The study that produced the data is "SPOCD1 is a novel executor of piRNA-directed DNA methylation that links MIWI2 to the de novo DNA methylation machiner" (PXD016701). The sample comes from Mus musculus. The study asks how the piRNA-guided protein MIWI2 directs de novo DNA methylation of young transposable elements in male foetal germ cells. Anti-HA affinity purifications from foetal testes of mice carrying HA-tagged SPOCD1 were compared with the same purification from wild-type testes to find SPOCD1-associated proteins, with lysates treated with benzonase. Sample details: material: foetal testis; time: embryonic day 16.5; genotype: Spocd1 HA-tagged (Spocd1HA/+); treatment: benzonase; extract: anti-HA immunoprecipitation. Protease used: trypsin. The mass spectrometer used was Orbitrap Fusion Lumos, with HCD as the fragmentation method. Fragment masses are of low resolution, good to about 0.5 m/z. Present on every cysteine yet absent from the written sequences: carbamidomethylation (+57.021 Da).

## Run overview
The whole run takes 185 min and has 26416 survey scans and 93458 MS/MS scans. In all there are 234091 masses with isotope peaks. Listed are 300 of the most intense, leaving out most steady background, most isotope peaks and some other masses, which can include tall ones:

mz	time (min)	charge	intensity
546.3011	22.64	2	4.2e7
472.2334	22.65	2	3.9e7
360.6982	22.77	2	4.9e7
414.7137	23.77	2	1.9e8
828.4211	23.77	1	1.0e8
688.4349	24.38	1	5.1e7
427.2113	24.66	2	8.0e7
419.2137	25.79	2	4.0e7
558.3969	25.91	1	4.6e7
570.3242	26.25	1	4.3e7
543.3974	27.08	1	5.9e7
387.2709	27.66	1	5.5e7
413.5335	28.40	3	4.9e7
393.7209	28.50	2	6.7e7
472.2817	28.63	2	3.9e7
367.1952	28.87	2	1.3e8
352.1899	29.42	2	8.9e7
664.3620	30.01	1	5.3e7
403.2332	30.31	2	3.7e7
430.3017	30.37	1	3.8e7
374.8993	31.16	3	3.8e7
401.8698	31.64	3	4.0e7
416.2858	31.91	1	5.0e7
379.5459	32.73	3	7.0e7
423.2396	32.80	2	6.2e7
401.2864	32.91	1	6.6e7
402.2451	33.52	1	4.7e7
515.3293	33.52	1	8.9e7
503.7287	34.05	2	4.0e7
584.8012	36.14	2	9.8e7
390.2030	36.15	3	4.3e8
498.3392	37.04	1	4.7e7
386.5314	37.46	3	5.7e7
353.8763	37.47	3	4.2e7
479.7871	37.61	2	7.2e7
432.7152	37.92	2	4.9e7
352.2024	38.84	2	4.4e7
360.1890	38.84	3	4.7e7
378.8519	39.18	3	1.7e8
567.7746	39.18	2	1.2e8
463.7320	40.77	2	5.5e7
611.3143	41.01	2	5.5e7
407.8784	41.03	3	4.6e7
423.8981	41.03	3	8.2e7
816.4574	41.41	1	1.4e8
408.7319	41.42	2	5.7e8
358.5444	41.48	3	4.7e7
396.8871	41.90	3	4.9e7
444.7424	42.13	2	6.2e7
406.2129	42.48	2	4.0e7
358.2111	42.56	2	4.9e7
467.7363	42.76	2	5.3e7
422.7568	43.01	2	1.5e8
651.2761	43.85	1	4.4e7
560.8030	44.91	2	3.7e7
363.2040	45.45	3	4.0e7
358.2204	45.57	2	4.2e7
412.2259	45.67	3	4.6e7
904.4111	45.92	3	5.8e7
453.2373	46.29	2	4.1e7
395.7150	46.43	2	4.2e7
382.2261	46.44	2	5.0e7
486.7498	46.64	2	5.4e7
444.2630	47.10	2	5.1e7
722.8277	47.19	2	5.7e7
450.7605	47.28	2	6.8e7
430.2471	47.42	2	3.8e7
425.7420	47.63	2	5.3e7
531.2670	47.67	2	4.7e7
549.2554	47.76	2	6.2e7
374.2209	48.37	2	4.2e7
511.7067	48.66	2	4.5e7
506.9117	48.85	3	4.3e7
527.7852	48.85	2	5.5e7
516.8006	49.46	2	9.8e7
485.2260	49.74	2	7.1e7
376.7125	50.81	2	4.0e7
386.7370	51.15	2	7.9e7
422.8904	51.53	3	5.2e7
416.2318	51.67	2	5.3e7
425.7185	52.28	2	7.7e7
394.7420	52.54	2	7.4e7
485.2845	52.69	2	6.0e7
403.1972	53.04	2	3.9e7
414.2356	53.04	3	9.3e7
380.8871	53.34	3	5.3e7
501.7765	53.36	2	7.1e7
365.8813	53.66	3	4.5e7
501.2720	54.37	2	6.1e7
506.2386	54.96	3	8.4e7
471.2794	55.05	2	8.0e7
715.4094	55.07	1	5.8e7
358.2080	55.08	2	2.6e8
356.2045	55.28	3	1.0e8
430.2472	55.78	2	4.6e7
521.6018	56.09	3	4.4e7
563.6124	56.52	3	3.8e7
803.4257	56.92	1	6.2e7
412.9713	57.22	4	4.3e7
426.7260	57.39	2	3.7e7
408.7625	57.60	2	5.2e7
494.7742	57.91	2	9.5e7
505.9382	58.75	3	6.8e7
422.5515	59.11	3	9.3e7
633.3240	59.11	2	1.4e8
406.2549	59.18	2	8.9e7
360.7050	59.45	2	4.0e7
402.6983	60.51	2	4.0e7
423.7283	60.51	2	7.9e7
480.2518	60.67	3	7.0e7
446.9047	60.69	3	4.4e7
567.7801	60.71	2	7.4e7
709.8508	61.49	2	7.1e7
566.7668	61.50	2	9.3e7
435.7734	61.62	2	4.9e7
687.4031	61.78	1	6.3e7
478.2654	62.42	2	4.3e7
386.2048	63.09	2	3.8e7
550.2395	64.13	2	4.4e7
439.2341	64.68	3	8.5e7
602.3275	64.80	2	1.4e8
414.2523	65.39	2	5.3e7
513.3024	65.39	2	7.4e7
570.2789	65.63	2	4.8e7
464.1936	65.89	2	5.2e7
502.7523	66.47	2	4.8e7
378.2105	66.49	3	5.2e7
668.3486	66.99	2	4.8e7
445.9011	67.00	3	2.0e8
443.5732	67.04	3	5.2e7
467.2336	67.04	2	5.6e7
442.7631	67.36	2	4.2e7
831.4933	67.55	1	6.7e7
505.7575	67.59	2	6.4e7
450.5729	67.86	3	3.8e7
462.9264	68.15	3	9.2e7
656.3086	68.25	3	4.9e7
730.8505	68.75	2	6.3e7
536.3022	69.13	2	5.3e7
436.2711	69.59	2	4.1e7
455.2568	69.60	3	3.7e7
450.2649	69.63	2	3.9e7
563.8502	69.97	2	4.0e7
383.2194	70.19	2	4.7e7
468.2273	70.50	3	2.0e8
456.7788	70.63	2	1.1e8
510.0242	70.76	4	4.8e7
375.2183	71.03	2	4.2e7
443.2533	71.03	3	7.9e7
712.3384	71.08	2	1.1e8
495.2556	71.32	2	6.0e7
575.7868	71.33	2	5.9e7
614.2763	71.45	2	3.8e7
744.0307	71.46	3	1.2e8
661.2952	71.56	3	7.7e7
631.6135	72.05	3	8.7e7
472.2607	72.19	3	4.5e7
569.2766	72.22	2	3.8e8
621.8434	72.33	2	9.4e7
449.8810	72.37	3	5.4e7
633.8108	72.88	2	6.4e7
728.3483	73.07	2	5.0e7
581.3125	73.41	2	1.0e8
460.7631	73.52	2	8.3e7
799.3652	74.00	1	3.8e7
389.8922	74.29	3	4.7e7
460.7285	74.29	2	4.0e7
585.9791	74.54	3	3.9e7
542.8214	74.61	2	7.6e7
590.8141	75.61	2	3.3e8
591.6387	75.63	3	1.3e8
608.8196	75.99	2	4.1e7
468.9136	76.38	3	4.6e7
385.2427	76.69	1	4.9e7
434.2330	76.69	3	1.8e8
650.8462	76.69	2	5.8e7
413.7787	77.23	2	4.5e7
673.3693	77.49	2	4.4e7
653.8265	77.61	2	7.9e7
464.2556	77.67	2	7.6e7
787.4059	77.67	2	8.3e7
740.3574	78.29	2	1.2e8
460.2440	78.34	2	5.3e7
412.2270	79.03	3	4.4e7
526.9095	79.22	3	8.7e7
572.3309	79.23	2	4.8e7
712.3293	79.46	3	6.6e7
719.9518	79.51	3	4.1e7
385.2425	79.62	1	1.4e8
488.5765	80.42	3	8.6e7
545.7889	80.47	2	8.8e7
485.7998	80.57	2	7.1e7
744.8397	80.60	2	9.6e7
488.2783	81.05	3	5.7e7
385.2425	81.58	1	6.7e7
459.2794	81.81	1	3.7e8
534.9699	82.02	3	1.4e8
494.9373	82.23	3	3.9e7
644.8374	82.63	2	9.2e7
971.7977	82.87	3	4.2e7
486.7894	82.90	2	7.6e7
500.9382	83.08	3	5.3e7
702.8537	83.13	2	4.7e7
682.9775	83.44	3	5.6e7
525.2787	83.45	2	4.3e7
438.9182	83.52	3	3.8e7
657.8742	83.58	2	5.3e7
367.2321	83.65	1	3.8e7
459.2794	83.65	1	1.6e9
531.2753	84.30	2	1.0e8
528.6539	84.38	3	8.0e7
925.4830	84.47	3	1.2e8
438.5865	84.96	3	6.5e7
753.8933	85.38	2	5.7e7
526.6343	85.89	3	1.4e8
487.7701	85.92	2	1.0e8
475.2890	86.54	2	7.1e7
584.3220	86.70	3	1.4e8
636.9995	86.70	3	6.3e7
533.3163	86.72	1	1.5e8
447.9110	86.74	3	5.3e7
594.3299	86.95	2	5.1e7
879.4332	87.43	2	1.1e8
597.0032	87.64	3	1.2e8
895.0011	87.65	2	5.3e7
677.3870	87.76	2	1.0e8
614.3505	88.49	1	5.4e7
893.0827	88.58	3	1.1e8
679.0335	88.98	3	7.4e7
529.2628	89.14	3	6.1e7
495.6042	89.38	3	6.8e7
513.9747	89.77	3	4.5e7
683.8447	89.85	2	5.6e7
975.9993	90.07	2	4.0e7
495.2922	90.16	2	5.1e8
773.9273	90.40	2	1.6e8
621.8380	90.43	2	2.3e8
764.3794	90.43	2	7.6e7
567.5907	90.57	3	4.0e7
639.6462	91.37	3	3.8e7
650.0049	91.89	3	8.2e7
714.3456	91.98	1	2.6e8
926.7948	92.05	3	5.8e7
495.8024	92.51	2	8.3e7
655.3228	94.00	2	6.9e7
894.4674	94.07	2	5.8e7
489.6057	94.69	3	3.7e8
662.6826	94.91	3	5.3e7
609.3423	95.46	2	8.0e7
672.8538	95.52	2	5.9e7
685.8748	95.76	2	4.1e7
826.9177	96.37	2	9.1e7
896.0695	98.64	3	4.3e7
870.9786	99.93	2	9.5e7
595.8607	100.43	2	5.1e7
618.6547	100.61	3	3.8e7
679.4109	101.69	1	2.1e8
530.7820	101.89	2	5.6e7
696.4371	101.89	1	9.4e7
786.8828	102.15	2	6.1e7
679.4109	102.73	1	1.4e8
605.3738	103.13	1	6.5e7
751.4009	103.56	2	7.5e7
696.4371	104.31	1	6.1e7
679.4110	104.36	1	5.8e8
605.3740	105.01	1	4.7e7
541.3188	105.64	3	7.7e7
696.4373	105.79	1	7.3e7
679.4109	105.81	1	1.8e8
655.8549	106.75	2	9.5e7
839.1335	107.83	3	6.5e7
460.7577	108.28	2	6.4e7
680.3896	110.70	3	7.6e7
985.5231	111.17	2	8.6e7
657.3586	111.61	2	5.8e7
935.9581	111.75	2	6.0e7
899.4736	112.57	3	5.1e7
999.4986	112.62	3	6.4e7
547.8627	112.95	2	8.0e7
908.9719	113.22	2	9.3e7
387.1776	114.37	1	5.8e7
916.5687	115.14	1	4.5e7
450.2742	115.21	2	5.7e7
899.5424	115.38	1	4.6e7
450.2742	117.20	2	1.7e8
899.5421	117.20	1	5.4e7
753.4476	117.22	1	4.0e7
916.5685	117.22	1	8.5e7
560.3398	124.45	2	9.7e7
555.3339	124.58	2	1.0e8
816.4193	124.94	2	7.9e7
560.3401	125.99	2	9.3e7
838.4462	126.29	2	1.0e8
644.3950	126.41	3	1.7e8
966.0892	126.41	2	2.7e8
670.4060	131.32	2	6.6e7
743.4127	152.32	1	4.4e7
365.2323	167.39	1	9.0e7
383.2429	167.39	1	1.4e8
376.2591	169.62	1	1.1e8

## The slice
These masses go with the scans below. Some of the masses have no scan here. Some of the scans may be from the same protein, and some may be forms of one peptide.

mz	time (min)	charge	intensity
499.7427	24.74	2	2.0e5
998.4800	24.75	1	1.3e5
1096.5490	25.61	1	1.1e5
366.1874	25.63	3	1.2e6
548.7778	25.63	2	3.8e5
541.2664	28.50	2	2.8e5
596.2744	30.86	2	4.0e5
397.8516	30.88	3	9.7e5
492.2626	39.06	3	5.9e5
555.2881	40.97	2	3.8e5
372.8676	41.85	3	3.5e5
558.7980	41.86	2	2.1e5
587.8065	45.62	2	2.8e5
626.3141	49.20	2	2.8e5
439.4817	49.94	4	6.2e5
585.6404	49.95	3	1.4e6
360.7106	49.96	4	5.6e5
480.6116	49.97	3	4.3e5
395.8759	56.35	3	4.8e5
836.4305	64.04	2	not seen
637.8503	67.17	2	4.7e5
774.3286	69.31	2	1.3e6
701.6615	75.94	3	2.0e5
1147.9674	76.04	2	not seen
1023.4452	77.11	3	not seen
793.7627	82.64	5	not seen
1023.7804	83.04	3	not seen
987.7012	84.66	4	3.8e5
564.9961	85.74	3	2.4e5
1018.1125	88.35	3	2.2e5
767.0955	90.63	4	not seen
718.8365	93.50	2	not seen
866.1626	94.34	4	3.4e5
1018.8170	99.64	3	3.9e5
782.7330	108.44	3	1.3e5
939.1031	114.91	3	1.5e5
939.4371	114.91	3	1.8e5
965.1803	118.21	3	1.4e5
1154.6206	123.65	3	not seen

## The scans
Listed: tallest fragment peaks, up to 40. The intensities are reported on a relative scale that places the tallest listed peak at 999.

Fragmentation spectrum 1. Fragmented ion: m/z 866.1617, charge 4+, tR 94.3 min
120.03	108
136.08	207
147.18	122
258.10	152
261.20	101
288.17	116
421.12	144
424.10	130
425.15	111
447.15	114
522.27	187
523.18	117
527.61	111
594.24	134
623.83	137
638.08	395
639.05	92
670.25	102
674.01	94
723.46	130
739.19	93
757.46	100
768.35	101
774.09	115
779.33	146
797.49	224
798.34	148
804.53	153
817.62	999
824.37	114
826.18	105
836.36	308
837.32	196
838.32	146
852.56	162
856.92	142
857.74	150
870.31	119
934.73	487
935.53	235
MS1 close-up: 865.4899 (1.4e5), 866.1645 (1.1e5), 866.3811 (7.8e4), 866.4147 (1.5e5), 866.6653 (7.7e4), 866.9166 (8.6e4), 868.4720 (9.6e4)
Likeliest peptide: ETTSHNSLTTPCYTPYYVAPEVLGPEKYDK as its M+1 isotope (90%)
Labelled peaks:
- 147.18: y1
- 779.33: y6
- 836.36: y7
- 638.08: y11^2+
- 804.53: y14^2+
- 934.73: y16^2+
- 670.25: b6
- 757.46: b7
- 870.31: b8
- 797.49: b14^2+
- 739.19: b7-H2O
- 136.08: imm Y
- 837.32: y7 13C

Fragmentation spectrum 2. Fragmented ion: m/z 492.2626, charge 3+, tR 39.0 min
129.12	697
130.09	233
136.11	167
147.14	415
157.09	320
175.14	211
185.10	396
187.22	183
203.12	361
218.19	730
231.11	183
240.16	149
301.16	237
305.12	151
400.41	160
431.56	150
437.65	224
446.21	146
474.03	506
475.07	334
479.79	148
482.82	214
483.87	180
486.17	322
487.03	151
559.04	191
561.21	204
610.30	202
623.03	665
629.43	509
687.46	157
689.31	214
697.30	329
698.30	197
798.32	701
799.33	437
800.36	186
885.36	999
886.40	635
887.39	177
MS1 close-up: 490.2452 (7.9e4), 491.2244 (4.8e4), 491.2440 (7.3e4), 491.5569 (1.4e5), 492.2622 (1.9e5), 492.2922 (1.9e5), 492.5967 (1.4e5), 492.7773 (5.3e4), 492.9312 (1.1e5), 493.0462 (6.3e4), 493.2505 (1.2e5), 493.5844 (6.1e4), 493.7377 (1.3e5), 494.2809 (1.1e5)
Likeliest peptide: TEKEGIQKDLDAK (99%)
Labelled peaks:
- 147.14: y1
- 218.19: y2
- 446.21: y4
- 561.21: y5
- 689.31: y6
- 559.04: y10^2+
- 623.03: y11^2+
- 687.46: y12^2+
- 231.11: b2
- 629.43: b11^2+
- 129.12: y1-H2O
- 400.41: y7-H2O^2+
- 203.12: a2

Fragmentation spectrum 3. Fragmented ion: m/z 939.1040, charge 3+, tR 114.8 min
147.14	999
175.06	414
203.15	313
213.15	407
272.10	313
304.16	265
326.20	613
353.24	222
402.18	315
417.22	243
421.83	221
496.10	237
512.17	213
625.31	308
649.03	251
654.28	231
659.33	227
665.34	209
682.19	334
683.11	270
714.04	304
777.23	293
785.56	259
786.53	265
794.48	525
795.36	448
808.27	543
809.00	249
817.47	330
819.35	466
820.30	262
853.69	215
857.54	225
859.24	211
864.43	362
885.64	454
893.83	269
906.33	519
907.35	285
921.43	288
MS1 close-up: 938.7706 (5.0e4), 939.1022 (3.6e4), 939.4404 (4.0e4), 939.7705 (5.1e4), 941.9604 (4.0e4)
Likeliest peptide: GLPDLWICASNPNNLENSCNQIER as its M+1 isotope (90%)
Labelled peaks:
- 175.06: y1
- 304.16: y2
- 417.22: y3
- 659.33: y5
- 819.35: y6
- 906.33: y7
- 794.48: y13^2+
- 496.10: b5
- 682.19: b6
- 921.43: y16-H2O^2+
- 777.23: b14^2+ or b7-H2O
- 820.30: y6 13C
- 907.35: y7 13C

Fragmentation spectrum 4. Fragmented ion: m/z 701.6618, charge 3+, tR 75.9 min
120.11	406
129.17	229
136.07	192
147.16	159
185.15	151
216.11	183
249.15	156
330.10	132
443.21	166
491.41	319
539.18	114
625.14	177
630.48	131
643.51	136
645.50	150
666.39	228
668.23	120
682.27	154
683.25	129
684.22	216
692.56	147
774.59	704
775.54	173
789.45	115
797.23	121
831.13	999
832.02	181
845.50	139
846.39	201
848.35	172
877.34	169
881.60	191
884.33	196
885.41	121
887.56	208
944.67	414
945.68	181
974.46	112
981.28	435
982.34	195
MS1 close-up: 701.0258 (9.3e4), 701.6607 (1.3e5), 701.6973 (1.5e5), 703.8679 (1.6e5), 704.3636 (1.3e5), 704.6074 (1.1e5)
Likeliest peptide: no reliable match

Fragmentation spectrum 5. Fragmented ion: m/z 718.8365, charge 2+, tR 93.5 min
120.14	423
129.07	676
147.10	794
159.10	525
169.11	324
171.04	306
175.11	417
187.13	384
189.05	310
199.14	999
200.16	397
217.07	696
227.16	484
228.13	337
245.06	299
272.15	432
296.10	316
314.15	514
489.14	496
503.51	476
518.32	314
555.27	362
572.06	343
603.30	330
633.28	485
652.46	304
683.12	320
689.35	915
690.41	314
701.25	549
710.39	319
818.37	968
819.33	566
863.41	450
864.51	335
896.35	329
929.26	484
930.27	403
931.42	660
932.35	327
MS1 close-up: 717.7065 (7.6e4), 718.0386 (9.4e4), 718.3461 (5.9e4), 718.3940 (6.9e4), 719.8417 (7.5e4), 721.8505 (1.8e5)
Likeliest peptide: DTDSSLESLQWR (99%)
Labelled peaks:
- 175.11: y1
- 489.14: y3
- 689.35: y5
- 818.37: y6
- 931.42: y7
- 217.07: b2
- 189.05: a2
- 159.10: imm W
- 690.41: y5 13C
- 819.33: y6 13C
- 932.35: y7 13C

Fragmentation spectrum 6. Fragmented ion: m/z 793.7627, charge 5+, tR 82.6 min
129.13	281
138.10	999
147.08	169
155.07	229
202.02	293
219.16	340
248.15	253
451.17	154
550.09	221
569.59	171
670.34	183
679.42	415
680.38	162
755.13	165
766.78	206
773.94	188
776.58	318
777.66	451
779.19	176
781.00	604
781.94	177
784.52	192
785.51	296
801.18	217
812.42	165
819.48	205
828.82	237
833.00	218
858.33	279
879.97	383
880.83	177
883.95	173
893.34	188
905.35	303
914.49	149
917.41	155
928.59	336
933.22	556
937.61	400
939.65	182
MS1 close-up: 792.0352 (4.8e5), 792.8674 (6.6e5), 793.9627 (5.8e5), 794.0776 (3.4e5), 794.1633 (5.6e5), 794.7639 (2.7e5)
Likeliest peptide: AM(ox)ETSTQSSGDHQEQHISVQEMQELKDTLSQSETK as its M+1 isotope (90%)
Labelled peaks:
- 147.08: y1
- 248.15: y2
- 679.42: y6
- 893.34: y8
- 819.48: y14^2+
- 883.95: y15^2+
- 219.16: b2
- 776.58: b21^3+
- 129.13: y1-H2O
- 680.38: y6 13C

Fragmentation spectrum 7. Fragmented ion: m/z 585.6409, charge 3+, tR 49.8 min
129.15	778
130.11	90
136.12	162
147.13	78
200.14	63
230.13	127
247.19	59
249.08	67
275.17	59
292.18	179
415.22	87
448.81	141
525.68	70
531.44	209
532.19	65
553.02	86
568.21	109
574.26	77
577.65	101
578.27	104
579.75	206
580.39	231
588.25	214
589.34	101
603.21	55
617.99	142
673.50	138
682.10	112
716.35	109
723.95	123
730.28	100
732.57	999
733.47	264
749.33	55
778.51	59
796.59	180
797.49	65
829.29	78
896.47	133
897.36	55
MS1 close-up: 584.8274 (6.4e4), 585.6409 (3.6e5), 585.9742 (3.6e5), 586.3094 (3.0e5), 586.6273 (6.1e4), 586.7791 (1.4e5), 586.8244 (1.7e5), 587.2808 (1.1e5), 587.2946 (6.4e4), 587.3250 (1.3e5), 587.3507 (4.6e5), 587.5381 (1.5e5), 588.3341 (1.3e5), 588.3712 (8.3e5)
Likeliest peptide: YKTQFEELKAQQNK (99%)
Labelled peaks:
- 147.13: y1
- 588.25: y5
- 716.35: y6
- 829.29: y7
- 415.22: y7^2+
- 617.99: y10^2+
- 682.10: y11^2+
- 732.57: y12^2+
- 796.59: y13^2+
- 292.18: b2
- 129.15: y1-H2O
- 275.17: b2-NH3
- 579.75: prec-H2O^3+
- 136.12: imm Y
- 589.34: y5 13C

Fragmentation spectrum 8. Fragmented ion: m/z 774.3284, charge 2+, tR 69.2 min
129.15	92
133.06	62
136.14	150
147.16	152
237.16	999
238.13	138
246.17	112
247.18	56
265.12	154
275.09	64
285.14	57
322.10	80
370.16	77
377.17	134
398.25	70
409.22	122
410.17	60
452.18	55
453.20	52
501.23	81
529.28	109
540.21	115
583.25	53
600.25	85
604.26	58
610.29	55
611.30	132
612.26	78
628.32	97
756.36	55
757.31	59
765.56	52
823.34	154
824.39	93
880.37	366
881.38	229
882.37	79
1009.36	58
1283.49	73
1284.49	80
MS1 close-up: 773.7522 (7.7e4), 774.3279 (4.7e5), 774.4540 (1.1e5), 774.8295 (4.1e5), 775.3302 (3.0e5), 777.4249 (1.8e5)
Likeliest peptide: TYGGCEGPDAMYVK (99%)
Labelled peaks:
- 147.16: y1
- 246.17: y2
- 409.22: y3
- 540.21: y4
- 611.30: y5
- 823.34: y7
- 880.37: y8
- 1009.36: y9
- 1283.49: y12
- 265.12: b2
- 322.10: b3
- 129.15: y1-H2O
- 1284.49: b12-H2O
- 237.16: a2
- 136.14: imm Y
- 824.39: y7 13C
- 881.38: y8 13C

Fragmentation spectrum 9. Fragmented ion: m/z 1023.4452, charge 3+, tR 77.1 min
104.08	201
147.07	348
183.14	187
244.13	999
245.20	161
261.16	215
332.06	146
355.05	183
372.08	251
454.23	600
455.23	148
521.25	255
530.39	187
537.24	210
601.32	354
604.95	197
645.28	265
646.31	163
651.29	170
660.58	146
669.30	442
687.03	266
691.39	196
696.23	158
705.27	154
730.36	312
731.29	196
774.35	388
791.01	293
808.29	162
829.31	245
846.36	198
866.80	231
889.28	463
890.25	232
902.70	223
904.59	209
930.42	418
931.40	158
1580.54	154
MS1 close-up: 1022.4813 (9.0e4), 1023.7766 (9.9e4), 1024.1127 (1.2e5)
Likeliest peptide: TREEEEDSTMEAGDQVSEDTVEM(ox)PLPK (99%)
Labelled peaks:
- 147.07: y1
- 244.13: y2
- 454.23: y4
- 601.32: y5
- 730.36: y6
- 829.31: y7
- 930.42: y8
- 866.80: y16^2+
- 645.28: b5
- 774.35: b6
- 889.28: b7
- 604.95: b10^2+
- 669.30: b11^2+
- 705.27: b12^2+
- 1580.54: b14
- 791.01: b14^2+
- 904.59: b16^2+
- 104.08: imm M
- 455.23: y4 13C
- 890.25: b7 13C
- 931.40: y8 13C

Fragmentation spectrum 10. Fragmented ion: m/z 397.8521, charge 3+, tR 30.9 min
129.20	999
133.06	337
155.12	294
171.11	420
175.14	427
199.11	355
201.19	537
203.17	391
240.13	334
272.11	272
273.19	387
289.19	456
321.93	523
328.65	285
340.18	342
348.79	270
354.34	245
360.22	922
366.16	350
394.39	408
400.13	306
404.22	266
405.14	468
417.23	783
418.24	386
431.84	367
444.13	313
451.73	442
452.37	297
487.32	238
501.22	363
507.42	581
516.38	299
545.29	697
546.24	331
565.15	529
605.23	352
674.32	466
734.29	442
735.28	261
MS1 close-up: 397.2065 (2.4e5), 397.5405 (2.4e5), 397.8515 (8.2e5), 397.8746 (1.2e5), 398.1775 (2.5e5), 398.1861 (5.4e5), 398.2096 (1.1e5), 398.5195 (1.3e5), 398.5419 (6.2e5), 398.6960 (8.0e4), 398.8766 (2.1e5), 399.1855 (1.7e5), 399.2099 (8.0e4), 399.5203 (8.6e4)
Likeliest peptide: CEDLEKQNR (99%)
Labelled peaks:
- 175.14: y1
- 289.19: y2
- 417.23: y3
- 545.29: y4
- 273.19: y4^2+
- 674.32: y5
- 394.39: y6^2+
- 451.73: y7^2+
- 516.38: y8^2+
- 405.14: b3
- 452.37: b7^2+
- 328.65: y5-H2O^2+
- 133.06: a1
- 272.11: b2-H2O or y2-NH3
- 546.24: y4 13C

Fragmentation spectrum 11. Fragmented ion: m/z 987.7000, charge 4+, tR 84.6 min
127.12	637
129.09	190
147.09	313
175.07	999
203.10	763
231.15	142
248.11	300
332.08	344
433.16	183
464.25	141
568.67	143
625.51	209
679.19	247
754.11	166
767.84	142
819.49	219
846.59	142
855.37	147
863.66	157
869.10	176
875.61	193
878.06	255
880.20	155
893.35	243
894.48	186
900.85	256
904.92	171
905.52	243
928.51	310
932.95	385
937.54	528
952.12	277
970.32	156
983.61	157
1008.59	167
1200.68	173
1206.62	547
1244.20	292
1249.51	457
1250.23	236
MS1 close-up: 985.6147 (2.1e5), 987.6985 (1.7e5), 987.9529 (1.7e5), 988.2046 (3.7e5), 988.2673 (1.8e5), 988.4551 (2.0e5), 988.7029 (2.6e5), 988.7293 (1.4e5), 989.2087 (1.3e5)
Likeliest peptide: AMETSTQSSGDHQEQHISVQEMQELKDTLSQSETK (90%)
Labelled peaks:
- 147.09: y1
- 248.11: y2
- 464.25: y4
- 679.19: y6
- 893.35: y8
- 1008.59: y9
- 568.67: y10^2+
- 625.51: y11^2+
- 754.11: y13^2+
- 819.49: y14^2+
- 863.66: y22^3+
- 952.12: y24^3+
- 1206.62: y32^3+
- 203.10: b2
- 332.08: b3
- 433.16: b4
- 878.06: b16^2+
- 129.09: y1-H2O
- 231.15: y2-NH3
- 175.07: a2
- 1249.51: y11 or y33^3+

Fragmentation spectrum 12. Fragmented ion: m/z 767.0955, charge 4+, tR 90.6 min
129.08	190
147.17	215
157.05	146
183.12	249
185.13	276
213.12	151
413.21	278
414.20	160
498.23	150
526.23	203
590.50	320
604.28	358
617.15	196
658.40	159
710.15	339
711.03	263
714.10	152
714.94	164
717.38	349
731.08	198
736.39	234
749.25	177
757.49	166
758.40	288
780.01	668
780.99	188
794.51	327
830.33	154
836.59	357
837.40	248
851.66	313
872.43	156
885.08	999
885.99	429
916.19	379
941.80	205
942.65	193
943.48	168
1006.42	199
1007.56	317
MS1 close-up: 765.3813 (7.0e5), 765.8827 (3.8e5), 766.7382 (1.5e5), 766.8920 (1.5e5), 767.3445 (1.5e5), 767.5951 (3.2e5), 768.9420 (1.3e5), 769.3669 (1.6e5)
Likeliest peptide: NLKETMCSSMNPIMAQCFDKSELSDK as its M+1 isotope (85%)
Labelled peaks:
- 147.17: y1
- 780.01: y13^2+
- 836.59: y14^2+
- 885.08: y15^2+
- 590.50: y15^3+
- 941.80: y16^2+
- 1007.56: y17^2+
- 717.38: b6
- 526.23: b9^2+
- 129.08: y1-H2O

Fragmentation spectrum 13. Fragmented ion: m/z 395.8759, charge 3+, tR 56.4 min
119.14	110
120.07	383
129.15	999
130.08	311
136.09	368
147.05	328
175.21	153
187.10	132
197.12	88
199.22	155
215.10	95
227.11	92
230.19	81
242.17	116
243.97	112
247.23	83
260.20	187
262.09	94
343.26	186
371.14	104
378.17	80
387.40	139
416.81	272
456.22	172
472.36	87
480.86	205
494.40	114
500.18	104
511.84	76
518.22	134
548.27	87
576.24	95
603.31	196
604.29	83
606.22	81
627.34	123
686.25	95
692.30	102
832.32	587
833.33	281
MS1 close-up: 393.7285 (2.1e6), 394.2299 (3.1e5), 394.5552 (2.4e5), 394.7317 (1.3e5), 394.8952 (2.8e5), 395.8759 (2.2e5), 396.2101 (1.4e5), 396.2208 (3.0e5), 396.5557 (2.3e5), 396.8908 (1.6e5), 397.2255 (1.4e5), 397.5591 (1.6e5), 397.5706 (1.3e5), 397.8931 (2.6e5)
Likeliest peptide: YKTQFEELK (99%)
Labelled peaks:
- 147.05: y1
- 260.20: y2
- 518.22: y4
- 197.12: b3^2+
- 129.15: y1-H2O
- 242.17: y2-H2O
- 371.14: y3-H2O
- 120.07: imm F
- 136.09: imm Y

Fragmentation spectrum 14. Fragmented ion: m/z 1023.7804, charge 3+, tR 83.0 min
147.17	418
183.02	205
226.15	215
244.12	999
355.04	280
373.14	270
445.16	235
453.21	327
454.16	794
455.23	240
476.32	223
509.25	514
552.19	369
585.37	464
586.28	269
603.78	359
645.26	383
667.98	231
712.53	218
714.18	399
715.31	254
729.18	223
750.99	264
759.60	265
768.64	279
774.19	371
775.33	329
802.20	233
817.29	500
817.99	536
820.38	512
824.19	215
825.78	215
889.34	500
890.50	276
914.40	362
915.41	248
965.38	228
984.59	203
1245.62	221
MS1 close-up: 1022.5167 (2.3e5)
Likeliest peptide: TREEEEDSTM(ox)EAGDQVSEDTVEMPLPK as its M+1 isotope (90%)
Labelled peaks:
- 147.17: y1
- 244.12: y2
- 454.16: y4
- 585.37: y5
- 714.18: y6
- 914.40: y8
- 1245.62: y11
- 645.26: b5
- 774.19: b6
- 889.34: b7
- 445.16: b7^2+
- 226.15: y2-H2O
- 455.23: y4 13C
- 890.50: b7 13C
- 915.41: y8 13C

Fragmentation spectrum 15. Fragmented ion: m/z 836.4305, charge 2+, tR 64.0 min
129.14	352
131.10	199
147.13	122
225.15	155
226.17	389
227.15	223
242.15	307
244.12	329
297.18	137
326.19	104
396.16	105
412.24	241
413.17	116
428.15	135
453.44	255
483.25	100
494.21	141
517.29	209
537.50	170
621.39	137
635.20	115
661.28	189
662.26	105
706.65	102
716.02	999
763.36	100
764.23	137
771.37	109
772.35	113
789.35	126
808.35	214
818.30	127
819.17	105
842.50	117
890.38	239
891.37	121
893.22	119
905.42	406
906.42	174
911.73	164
Likeliest peptide: IQPSGADLTQGSPSSVK (90%)
Labelled peaks:
- 147.13: y1
- 517.29: y5
- 661.28: y7
- 789.35: y8
- 890.38: y9
- 716.02: y15^2+
- 242.15: b2
- 483.25: b5
- 129.14: y1-H2O
- 772.35: y8-NH3
- 225.15: b2-NH3
- 662.26: y7 13C
- 891.37: y9 13C

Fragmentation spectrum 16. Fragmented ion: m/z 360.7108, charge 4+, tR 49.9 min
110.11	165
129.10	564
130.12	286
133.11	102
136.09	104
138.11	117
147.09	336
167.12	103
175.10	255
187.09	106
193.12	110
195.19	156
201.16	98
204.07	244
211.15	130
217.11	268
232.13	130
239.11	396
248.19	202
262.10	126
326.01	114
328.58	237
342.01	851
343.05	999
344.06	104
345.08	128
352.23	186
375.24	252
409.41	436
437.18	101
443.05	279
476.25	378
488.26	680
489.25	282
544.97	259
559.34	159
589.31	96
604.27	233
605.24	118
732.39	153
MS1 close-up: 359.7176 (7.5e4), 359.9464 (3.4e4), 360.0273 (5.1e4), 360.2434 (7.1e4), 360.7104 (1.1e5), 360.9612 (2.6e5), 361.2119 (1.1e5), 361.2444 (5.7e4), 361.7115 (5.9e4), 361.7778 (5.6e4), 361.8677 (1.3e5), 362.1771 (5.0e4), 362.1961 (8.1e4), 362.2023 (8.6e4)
Likeliest peptide: ITHLSGVKDQLTK (99%)
Labelled peaks:
- 147.09: y1
- 248.19: y2
- 489.25: y4
- 604.27: y5
- 732.39: y6
- 488.26: y9^2+
- 544.97: y10^2+
- 409.41: y11^3+
- 352.23: b3
- 476.25: b9^2+
- 129.10: y1-H2O
- 187.09: a2
- 110.11: imm H
- 605.24: y5 13C

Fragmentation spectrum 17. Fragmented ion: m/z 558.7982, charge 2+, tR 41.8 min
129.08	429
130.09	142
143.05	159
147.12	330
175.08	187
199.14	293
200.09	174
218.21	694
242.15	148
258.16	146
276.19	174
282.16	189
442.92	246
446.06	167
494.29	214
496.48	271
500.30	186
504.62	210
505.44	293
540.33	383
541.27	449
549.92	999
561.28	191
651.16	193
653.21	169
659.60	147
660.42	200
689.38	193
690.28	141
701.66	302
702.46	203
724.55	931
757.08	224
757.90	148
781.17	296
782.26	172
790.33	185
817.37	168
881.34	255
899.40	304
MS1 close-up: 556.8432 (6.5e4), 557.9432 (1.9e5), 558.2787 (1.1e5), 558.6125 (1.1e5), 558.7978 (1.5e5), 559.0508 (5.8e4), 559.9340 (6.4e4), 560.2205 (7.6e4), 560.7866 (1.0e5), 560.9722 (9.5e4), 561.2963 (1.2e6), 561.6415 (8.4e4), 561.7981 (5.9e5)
Compared with scan 2, this peptide measures about 358.18 Da lighter. Shared peaks include scan 2's y1, y2, y5 and y6.
Likeliest peptide: EGIQKDLDAK (99%)
Labelled peaks:
- 147.12: y1
- 218.21: y2
- 561.28: y5
- 689.38: y6
- 817.37: y7
- 494.29: y9^2+
- 899.40: b8
- 129.08: y1-H2O
- 282.16: b3-H2O
- 881.34: b8-H2O
- 549.92: prec-H2O^2+

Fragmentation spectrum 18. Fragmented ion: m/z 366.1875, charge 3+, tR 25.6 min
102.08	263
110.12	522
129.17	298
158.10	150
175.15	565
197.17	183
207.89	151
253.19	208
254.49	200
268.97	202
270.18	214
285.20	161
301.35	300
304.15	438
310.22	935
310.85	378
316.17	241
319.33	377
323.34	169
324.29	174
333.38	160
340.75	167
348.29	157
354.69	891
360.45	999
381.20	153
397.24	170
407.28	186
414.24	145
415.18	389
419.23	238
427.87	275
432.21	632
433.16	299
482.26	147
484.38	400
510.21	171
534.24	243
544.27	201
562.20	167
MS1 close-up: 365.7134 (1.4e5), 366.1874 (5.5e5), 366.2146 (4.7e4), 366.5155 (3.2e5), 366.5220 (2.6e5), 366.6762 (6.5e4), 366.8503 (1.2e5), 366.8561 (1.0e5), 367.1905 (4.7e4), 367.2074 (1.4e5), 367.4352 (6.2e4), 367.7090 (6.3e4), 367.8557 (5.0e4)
Likeliest peptide: ELREHQER (99%)
Labelled peaks:
- 175.15: y1
- 304.15: y2
- 432.21: y3
- 285.20: y4^2+
- 427.87: y6^2+
- 484.38: y7^2+
- 333.38: b5^2+
- 397.24: b6^2+
- 158.10: y1-NH3
- 414.24: y3-H2O
- 381.20: b3-H2O
- 324.29: b5-H2O^2+
- 102.08: a1
- 360.45: prec-H2O^3+
- 110.12: imm H

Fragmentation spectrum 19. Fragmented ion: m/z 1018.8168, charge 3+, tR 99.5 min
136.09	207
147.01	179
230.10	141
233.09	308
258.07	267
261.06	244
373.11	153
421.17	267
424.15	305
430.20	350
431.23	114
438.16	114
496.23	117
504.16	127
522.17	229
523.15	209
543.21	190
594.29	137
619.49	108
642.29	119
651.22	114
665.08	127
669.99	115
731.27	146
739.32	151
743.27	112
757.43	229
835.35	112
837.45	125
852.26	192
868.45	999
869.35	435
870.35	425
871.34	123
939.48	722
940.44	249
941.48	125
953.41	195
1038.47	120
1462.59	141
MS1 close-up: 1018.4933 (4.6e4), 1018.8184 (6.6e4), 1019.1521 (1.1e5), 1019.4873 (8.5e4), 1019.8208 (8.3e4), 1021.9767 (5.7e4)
Likeliest peptide: ETTSHNSLTTPCYTPYYVAPEVLGPEK (99%)
Labelled peaks:
- 147.01: y1
- 373.11: y3
- 430.20: y4
- 543.21: y5
- 868.45: y8
- 939.48: y9
- 1038.47: y10
- 731.27: y13^2+
- 258.07: y2-H2O
- 739.32: b7-H2O
- 852.26: b8-H2O
- 953.41: b9-H2O
- 642.29: y6 or a6
- 136.09: imm Y
- 431.23: y4 13C
- 869.35: y8 13C
- 940.44: y9 13C

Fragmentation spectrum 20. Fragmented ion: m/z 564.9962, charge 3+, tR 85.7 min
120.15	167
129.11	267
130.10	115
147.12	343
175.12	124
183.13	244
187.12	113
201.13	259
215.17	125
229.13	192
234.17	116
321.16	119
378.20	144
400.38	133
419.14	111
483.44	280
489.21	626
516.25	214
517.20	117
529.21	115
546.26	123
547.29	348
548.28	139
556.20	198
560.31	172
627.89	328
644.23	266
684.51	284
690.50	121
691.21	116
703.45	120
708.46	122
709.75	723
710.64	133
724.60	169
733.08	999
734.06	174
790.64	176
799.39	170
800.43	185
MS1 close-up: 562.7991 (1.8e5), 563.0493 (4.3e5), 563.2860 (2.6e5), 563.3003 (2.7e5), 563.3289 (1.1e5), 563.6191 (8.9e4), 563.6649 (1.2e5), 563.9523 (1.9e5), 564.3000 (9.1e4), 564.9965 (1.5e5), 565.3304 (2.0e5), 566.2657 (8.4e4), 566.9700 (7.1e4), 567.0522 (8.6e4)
Likeliest peptide: LDPLKLQQLQNQVR (99%)
Labelled peaks:
- 175.12: y1
- 516.25: y4
- 644.23: y5
- 627.89: y10^2+
- 419.14: y10^3+
- 684.51: y11^2+
- 733.08: y12^2+
- 489.21: y12^3+
- 790.64: y13^2+
- 229.13: b2
- 201.13: a2

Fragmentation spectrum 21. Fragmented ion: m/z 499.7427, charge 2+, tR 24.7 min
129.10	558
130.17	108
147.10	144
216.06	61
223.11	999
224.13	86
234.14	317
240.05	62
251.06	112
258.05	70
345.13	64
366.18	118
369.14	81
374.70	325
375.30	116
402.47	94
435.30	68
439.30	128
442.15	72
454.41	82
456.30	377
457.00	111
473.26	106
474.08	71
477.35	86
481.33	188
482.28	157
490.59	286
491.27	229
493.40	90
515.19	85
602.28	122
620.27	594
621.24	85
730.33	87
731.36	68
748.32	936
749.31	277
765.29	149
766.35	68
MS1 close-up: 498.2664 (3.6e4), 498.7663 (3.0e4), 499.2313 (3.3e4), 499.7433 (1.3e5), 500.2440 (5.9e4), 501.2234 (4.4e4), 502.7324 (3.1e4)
Likeliest peptide: SYKEQESK (99%)
Labelled peaks:
- 147.10: y1
- 234.14: y2
- 491.27: y4
- 620.27: y5
- 748.32: y6
- 374.70: y6^2+
- 456.30: y7^2+
- 251.06: b2
- 765.29: b6
- 129.10: y1-H2O
- 216.06: y2-H2O
- 345.13: y3-H2O
- 473.26: y4-H2O
- 602.28: y5-H2O
- 730.33: y6-H2O
- 223.11: a2
- 490.59: prec-H2O^2+
- 621.24: y5 13C
- 749.31: y6 13C
- 766.35: b6 13C

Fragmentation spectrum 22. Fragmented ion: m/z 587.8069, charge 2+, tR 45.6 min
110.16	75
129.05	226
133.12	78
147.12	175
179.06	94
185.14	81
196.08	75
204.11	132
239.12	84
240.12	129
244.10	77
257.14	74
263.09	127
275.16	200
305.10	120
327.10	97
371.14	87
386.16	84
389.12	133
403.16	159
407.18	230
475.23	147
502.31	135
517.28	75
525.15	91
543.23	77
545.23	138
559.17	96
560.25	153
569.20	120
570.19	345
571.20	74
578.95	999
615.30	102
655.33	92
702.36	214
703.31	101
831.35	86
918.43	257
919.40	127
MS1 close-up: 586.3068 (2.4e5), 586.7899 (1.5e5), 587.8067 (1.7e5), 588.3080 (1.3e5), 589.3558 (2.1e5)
Likeliest peptide: QQSESLVQAGK (99%)
Labelled peaks:
- 147.12: y1
- 204.11: y2
- 275.16: y3
- 403.16: y4
- 502.31: y5
- 615.30: y6
- 702.36: y7
- 831.35: y8
- 918.43: y9
- 560.25: b5
- 129.05: y1-H2O
- 386.16: y4-NH3
- 239.12: b2-H2O
- 240.12: b2-NH3
- 327.10: b3-NH3
- 543.23: b5-NH3
- 655.33: b6-H2O
- 578.95: prec-H2O^2+
- 703.31: y7 13C
- 919.40: y9 13C

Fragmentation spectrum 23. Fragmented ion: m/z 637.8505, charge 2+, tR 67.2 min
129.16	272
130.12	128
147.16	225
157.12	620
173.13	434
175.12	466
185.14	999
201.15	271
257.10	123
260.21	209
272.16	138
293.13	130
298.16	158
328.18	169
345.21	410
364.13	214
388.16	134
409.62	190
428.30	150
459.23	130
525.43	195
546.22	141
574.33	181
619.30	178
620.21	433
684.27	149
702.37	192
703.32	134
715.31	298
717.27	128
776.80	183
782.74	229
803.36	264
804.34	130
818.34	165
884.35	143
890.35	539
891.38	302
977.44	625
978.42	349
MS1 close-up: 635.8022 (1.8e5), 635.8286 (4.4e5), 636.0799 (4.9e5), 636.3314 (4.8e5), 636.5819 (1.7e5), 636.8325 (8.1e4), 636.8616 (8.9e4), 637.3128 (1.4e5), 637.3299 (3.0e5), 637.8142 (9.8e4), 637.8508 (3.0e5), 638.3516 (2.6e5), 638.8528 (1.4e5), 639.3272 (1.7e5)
Likeliest peptide: IALSSTQDALQK (99%)
Labelled peaks:
- 147.16: y1
- 388.16: y3
- 459.23: y4
- 574.33: y5
- 702.37: y6
- 803.36: y7
- 890.35: y8
- 977.44: y9
- 185.14: b2
- 298.16: b3
- 257.10: y2-H2O
- 157.12: a2
- 684.27: b7-NH3 or y6-H2O
- 804.34: y7 13C
- 891.38: y8 13C
- 978.42: y9 13C

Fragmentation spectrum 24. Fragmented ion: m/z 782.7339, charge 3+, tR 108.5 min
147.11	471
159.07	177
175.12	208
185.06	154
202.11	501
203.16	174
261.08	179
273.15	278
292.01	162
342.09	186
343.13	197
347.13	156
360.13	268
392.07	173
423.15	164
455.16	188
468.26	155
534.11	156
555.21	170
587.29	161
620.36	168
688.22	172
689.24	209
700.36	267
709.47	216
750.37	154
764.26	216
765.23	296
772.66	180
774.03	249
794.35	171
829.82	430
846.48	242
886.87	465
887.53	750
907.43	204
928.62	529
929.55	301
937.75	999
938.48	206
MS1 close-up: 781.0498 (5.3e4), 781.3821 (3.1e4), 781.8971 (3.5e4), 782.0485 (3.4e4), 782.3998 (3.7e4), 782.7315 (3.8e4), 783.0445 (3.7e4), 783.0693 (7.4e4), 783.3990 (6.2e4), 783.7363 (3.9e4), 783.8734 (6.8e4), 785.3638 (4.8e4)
Likeliest peptide: SNASLTNN(deam)QNLIQSLREDLSK (30%); or SNASLTNNQN(deam)LIQSLREDLSK (25%); or SNASLTN(deam)NQNLIQSLREDLSK (20%); or SNASLTNNQNLIQ(deam)SLREDLSK (5%)
Labelled peaks (best match):
- 147.11: y1
- 347.13: y3
- 772.66: y13^2+
- 829.82: y14^2+
- 886.87: y15^2+
- 937.75: y16^2+
- 202.11: b2
- 273.15: b3
- 360.13: b4
- 688.22: b7
- 700.36: b13^2+
- 928.62: y16-H2O^2+
- 185.06: b2-NH3
- 342.09: b4-H2O
- 343.13: b4-NH3
- 455.16: b5-H2O

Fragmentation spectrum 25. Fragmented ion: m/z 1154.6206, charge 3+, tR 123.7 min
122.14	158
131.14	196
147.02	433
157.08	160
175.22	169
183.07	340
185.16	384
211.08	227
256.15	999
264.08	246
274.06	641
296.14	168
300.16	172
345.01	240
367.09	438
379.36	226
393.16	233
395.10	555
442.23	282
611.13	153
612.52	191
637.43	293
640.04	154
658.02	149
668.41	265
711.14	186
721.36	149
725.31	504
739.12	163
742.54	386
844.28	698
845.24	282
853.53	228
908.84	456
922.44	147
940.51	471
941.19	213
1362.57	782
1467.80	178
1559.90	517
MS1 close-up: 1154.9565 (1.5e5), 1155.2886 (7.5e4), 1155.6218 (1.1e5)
Likeliest peptide: DSAAPSPIPASDSLSADPVVTPLPLPLKPGEPGLR (90%)
Labelled peaks:
- 175.22: y1
- 725.31: y7
- 853.53: y8
- 637.43: y12^2+
- 742.54: y14^2+
- 940.51: y18^2+
- 1362.57: y27^2+
- 908.84: y27^3+
- 274.06: b3
- 739.12: b8
- 157.08: y1-H2O
- 611.13: y6-NH3
- 256.15: b3-H2O
- 721.36: b8-H2O
- 345.01: b4 or y3
- 442.23: y4 or b5
- 1467.80: b16 or y29^2+

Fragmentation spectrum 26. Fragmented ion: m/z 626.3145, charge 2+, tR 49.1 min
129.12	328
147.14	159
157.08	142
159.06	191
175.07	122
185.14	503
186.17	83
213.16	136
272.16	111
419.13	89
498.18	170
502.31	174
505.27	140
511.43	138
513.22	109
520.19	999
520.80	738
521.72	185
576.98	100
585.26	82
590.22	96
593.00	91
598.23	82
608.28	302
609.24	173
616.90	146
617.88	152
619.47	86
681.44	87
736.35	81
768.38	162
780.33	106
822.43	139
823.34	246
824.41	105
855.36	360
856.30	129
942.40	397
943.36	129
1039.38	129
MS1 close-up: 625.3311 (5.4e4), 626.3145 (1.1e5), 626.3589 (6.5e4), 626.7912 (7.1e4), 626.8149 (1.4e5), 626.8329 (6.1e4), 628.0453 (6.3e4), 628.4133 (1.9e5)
Likeliest peptide: VLPSSSNYQEK (99%)
Labelled peaks:
- 147.14: y1
- 681.44: y5
- 768.38: y6
- 855.36: y7
- 942.40: y8
- 1039.38: y9
- 520.19: y9^2+
- 576.98: y10^2+
- 213.16: b2
- 129.12: y1-H2O
- 185.14: a2
- 856.30: y7 13C
- 943.36: y8 13C

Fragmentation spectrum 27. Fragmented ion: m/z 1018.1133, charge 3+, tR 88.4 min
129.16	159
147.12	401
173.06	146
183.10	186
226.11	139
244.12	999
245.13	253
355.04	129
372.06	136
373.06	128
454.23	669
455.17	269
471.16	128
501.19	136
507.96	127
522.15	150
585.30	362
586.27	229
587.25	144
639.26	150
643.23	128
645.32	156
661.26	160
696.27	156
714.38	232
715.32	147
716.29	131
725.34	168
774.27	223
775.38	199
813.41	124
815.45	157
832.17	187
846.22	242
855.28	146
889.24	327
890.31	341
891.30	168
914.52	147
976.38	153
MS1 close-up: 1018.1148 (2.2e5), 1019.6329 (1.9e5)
Against scan 9, the neutral mass is about 16.00 Da lighter. Recurring here: that scan's b5, b6, b7, y1, y2 and y4. Moved by the same mass: scan 9's y5 to 585.30, y6 to 714.38, y7 to 813.41, y8 to 914.52.
Likeliest peptide: TREEEEDSTMEAGDQVSEDTVEMPLPK (99%)
Labelled peaks:
- 147.12: y1
- 244.12: y2
- 454.23: y4
- 585.30: y5
- 714.38: y6
- 813.41: y7
- 914.52: y8
- 645.32: b5
- 774.27: b6
- 889.24: b7
- 976.38: b8
- 855.28: b15^2+
- 226.11: y2-H2O
- 455.17: y4 13C

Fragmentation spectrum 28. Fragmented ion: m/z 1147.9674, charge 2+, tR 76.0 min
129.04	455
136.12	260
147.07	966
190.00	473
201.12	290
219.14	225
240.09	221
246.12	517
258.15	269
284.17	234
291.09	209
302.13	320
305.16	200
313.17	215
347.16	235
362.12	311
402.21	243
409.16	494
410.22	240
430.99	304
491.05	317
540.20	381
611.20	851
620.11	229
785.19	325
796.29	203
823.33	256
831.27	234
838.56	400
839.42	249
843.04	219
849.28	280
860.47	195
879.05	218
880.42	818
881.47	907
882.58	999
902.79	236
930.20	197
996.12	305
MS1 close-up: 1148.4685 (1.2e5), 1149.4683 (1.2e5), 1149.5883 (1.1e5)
Relative to scan 8, this peptide measures about 747.28 Da heavier. The peaks in common include that scan's y1, y2, y3, y4, y5, y7 and y8.
Likeliest peptide: (ac)-M(ox)DGEEKTYGGCEGPDAMYVK (99%)
Labelled peaks:
- 147.07: y1
- 246.12: y2
- 409.16: y3
- 540.20: y4
- 611.20: y5
- 823.33: y7
- 880.42: y8
- 838.56: y15^2+
- 902.79: y16^2+
- 996.12: y18^2+
- 190.00: b1
- 305.16: b2
- 362.12: b3
- 491.05: b4
- 620.11: b5
- 849.28: b7
- 785.19: b14^2+
- 843.04: b15^2+
- 129.04: y1-H2O
- 831.27: b7-H2O
- 136.12: imm Y

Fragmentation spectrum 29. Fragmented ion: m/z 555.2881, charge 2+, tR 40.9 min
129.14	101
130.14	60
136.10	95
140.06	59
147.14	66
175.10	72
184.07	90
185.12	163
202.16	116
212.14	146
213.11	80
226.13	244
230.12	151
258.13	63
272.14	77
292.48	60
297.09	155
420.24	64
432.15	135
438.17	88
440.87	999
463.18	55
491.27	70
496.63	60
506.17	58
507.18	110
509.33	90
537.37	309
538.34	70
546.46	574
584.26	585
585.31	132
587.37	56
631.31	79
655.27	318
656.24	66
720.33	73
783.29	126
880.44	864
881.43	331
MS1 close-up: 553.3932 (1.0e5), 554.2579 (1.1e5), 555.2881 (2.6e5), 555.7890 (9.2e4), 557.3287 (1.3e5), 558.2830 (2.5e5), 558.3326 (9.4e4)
Likeliest peptide: QTPQAPQSPR (99%)
Labelled peaks:
- 175.10: y1
- 272.14: y2
- 584.26: y5
- 655.27: y6
- 783.29: y7
- 880.44: y8
- 440.87: y8^2+
- 491.27: y9^2+
- 230.12: b2
- 212.14: b2-H2O
- 438.17: b4-NH3
- 202.16: a2
- 546.46: prec-H2O^2+
- 585.31: y5 13C
- 656.24: y6 13C
- 881.43: y8 13C

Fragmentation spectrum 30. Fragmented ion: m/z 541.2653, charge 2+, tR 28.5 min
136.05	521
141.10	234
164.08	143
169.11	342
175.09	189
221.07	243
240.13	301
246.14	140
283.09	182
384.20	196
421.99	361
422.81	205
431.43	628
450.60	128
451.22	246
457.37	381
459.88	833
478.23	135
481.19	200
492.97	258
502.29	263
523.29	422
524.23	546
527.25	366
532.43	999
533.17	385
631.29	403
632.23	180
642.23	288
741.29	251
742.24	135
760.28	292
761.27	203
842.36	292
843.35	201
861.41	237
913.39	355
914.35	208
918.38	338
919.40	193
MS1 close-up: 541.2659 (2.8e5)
Likeliest peptide: YGTEEQKAR (99%)
Labelled peaks:
- 175.09: y1
- 246.14: y2
- 502.29: y4
- 631.29: y5
- 760.28: y6
- 861.41: y7
- 431.43: y7^2+
- 918.38: y8
- 459.88: y8^2+
- 221.07: b2
- 451.22: b4
- 532.43: prec-H2O^2+
- 632.23: y5 13C
- 919.40: y8 13C

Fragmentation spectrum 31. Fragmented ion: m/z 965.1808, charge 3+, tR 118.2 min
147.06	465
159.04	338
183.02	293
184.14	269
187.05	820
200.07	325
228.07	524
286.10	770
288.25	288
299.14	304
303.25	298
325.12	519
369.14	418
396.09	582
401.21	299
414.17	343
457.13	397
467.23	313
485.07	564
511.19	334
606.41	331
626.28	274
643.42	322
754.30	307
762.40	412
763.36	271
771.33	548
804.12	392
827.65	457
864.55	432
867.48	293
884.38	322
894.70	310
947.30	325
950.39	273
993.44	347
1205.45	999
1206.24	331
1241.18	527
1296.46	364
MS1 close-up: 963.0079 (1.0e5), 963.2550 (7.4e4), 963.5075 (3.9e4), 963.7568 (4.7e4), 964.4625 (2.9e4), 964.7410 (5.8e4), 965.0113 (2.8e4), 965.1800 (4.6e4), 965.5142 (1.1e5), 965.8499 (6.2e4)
Likeliest peptide: DAVQAPLNVSLNEEGKSQEQILEILR (90%)
Labelled peaks:
- 288.25: y2
- 401.21: y3
- 643.42: y5
- 884.38: y7
- 950.39: y16^2+
- 993.44: y17^2+
- 1205.45: y21^2+
- 804.12: y21^3+
- 187.05: b2
- 286.10: b3
- 414.17: b4
- 485.07: b5
- 626.28: y5-NH3
- 867.48: y7-NH3
- 467.23: b5-H2O
- 159.04: a2
- 827.65: y22^3+ or y14-H2O^2+

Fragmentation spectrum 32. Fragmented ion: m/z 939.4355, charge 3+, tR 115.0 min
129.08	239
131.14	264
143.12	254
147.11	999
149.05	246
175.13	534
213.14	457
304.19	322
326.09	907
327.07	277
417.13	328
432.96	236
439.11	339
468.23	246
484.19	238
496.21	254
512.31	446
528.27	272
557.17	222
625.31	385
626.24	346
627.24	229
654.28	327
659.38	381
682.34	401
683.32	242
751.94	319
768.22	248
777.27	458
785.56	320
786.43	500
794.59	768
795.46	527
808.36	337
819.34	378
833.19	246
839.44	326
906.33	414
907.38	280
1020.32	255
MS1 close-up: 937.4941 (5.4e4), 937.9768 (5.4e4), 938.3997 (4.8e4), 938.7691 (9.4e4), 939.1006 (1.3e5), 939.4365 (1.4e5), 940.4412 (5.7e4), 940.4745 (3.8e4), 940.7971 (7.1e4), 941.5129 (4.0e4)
Likeliest peptide: GLPDLWICASNPNNLENSCNQIER as its M+2 isotope (75%); or GLPDLWICASNPNN(deam)LENSCNQIER as its M+1 isotope (5%); or GLPDLWICASN(deam)PNNLENSCNQIER as its M+1 isotope (5%)
Labelled peaks (best match):
- 175.13: y1
- 304.19: y2
- 417.13: y3
- 659.38: y5
- 819.34: y6
- 906.33: y7
- 1020.32: y8
- 794.59: y13^2+
- 496.21: b5
- 682.34: b6
- 777.27: b14^2+
- 833.19: b15^2+
- 528.27: y4-NH3
- 143.12: a2
- 468.23: a5
- 907.38: y7 13C

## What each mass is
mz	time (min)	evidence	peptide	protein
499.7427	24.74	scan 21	SYKEQESK	Polr2b
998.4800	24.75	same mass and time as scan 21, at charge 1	SYKEQESK	Polr2b
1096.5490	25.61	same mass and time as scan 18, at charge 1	ELREHQER	Tpr
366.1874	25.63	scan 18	ELREHQER	Tpr
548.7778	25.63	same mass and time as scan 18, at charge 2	ELREHQER	Tpr
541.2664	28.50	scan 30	YGTEEQKAR	Acad12
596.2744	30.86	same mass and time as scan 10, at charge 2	CEDLEKQNR	Tpr
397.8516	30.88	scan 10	CEDLEKQNR	Tpr
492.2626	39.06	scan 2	TEKEGIQKDLDAK	Tpr
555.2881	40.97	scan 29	QTPQAPQSPR	Tpr
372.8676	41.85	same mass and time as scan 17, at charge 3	EGIQKDLDAK	Tpr
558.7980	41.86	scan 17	EGIQKDLDAK	Tpr
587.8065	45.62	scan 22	QQSESLVQAGK	Morc1
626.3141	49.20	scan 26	VLPSSSNYQEK	Morc1
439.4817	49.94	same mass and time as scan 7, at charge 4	YKTQFEELKAQQNK	Tpr
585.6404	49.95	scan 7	YKTQFEELKAQQNK	Tpr
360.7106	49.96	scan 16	ITHLSGVKDQLTK	Tpr
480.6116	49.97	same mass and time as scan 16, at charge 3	ITHLSGVKDQLTK	Tpr
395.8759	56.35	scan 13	YKTQFEELK	Tpr
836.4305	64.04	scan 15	IQPSGADLTQGSPSSVK	Morc1
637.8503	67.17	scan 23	IALSSTQDALQK	Morc1
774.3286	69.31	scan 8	TYGGCEGPDAMYVK	Eloc
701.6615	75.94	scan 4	no label	-
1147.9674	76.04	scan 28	(ac)-M(ox)DGEEKTYGGCEGPDAMYVK	Eloc
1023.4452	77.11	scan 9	TREEEEDSTMEAGDQVSEDTVEM(ox)PLPK	Tpr
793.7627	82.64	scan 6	AM(ox)ETSTQSSGDHQEQHISVQEMQELKDTLSQSETK as its M+1 isotope	Tpr
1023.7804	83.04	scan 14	TREEEEDSTM(ox)EAGDQVSEDTVEMPLPK as its M+1 isotope	Tpr
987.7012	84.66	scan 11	AMETSTQSSGDHQEQHISVQEMQELKDTLSQSETK	Tpr
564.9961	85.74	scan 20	LDPLKLQQLQNQVR	Palld
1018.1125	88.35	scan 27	TREEEEDSTMEAGDQVSEDTVEMPLPK	Tpr
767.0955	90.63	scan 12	NLKETMCSSMNPIMAQCFDKSELSDK as its M+1 isotope	-
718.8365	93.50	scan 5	DTDSSLESLQWR	Morc1
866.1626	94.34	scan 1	ETTSHNSLTTPCYTPYYVAPEVLGPEKYDK as its M+1 isotope	Mapkapk2
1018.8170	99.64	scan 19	ETTSHNSLTTPCYTPYYVAPEVLGPEK	Mapkapk2
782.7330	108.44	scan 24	SNASLTNN(deam)QNLIQSLREDLSK (only a guess)	Tpr, if the peptide is right
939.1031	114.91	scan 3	GLPDLWICASNPNNLENSCNQIER as its M+1 isotope	Morc1
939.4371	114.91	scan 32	GLPDLWICASNPNNLENSCNQIER as its M+2 isotope (uncertain)	Morc1
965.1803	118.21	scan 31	DAVQAPLNVSLNEEGKSQEQILEILR	Tpr
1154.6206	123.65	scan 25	DSAAPSPIPASDSLSADPVVTPLPLPLKPGEPGLR	Fkbp15

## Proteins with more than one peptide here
- Scans 1 and 19: 2 peptides of MAP kinase-activated protein kinase 2 (Mapkapk2, P49138). These scans cover residues 199-228 of its 386 residues.
- Scans 2, 6, 7, 9, 10, 11, 13, 14, 16, 17, 18, 27, 29 and 31: 11 peptides of Nucleoprotein TPR (Tpr, F6ZDS4). These scans cover residues 1223-1231, 1250-1275, 1482-1494, 1515-1563, 1634-1646, 1686-1693, 1901-1927 and 2134-2143 of its 2431 residues. Scan 24 may belong here too.
- Scans 3, 5, 15, 22, 23, 26 and 32: 6 peptides of MORC family CW-type zinc finger protein 1 (Morc1, Q9WVL5). These scans cover residues 315-326, 461-472, 493-527, 598-614 and 681-691 of its 950 residues.
- Scans 8 and 28: 2 peptides of Elongin-C (Eloc, P83940). These scans cover residues 1-20 of its 112 residues.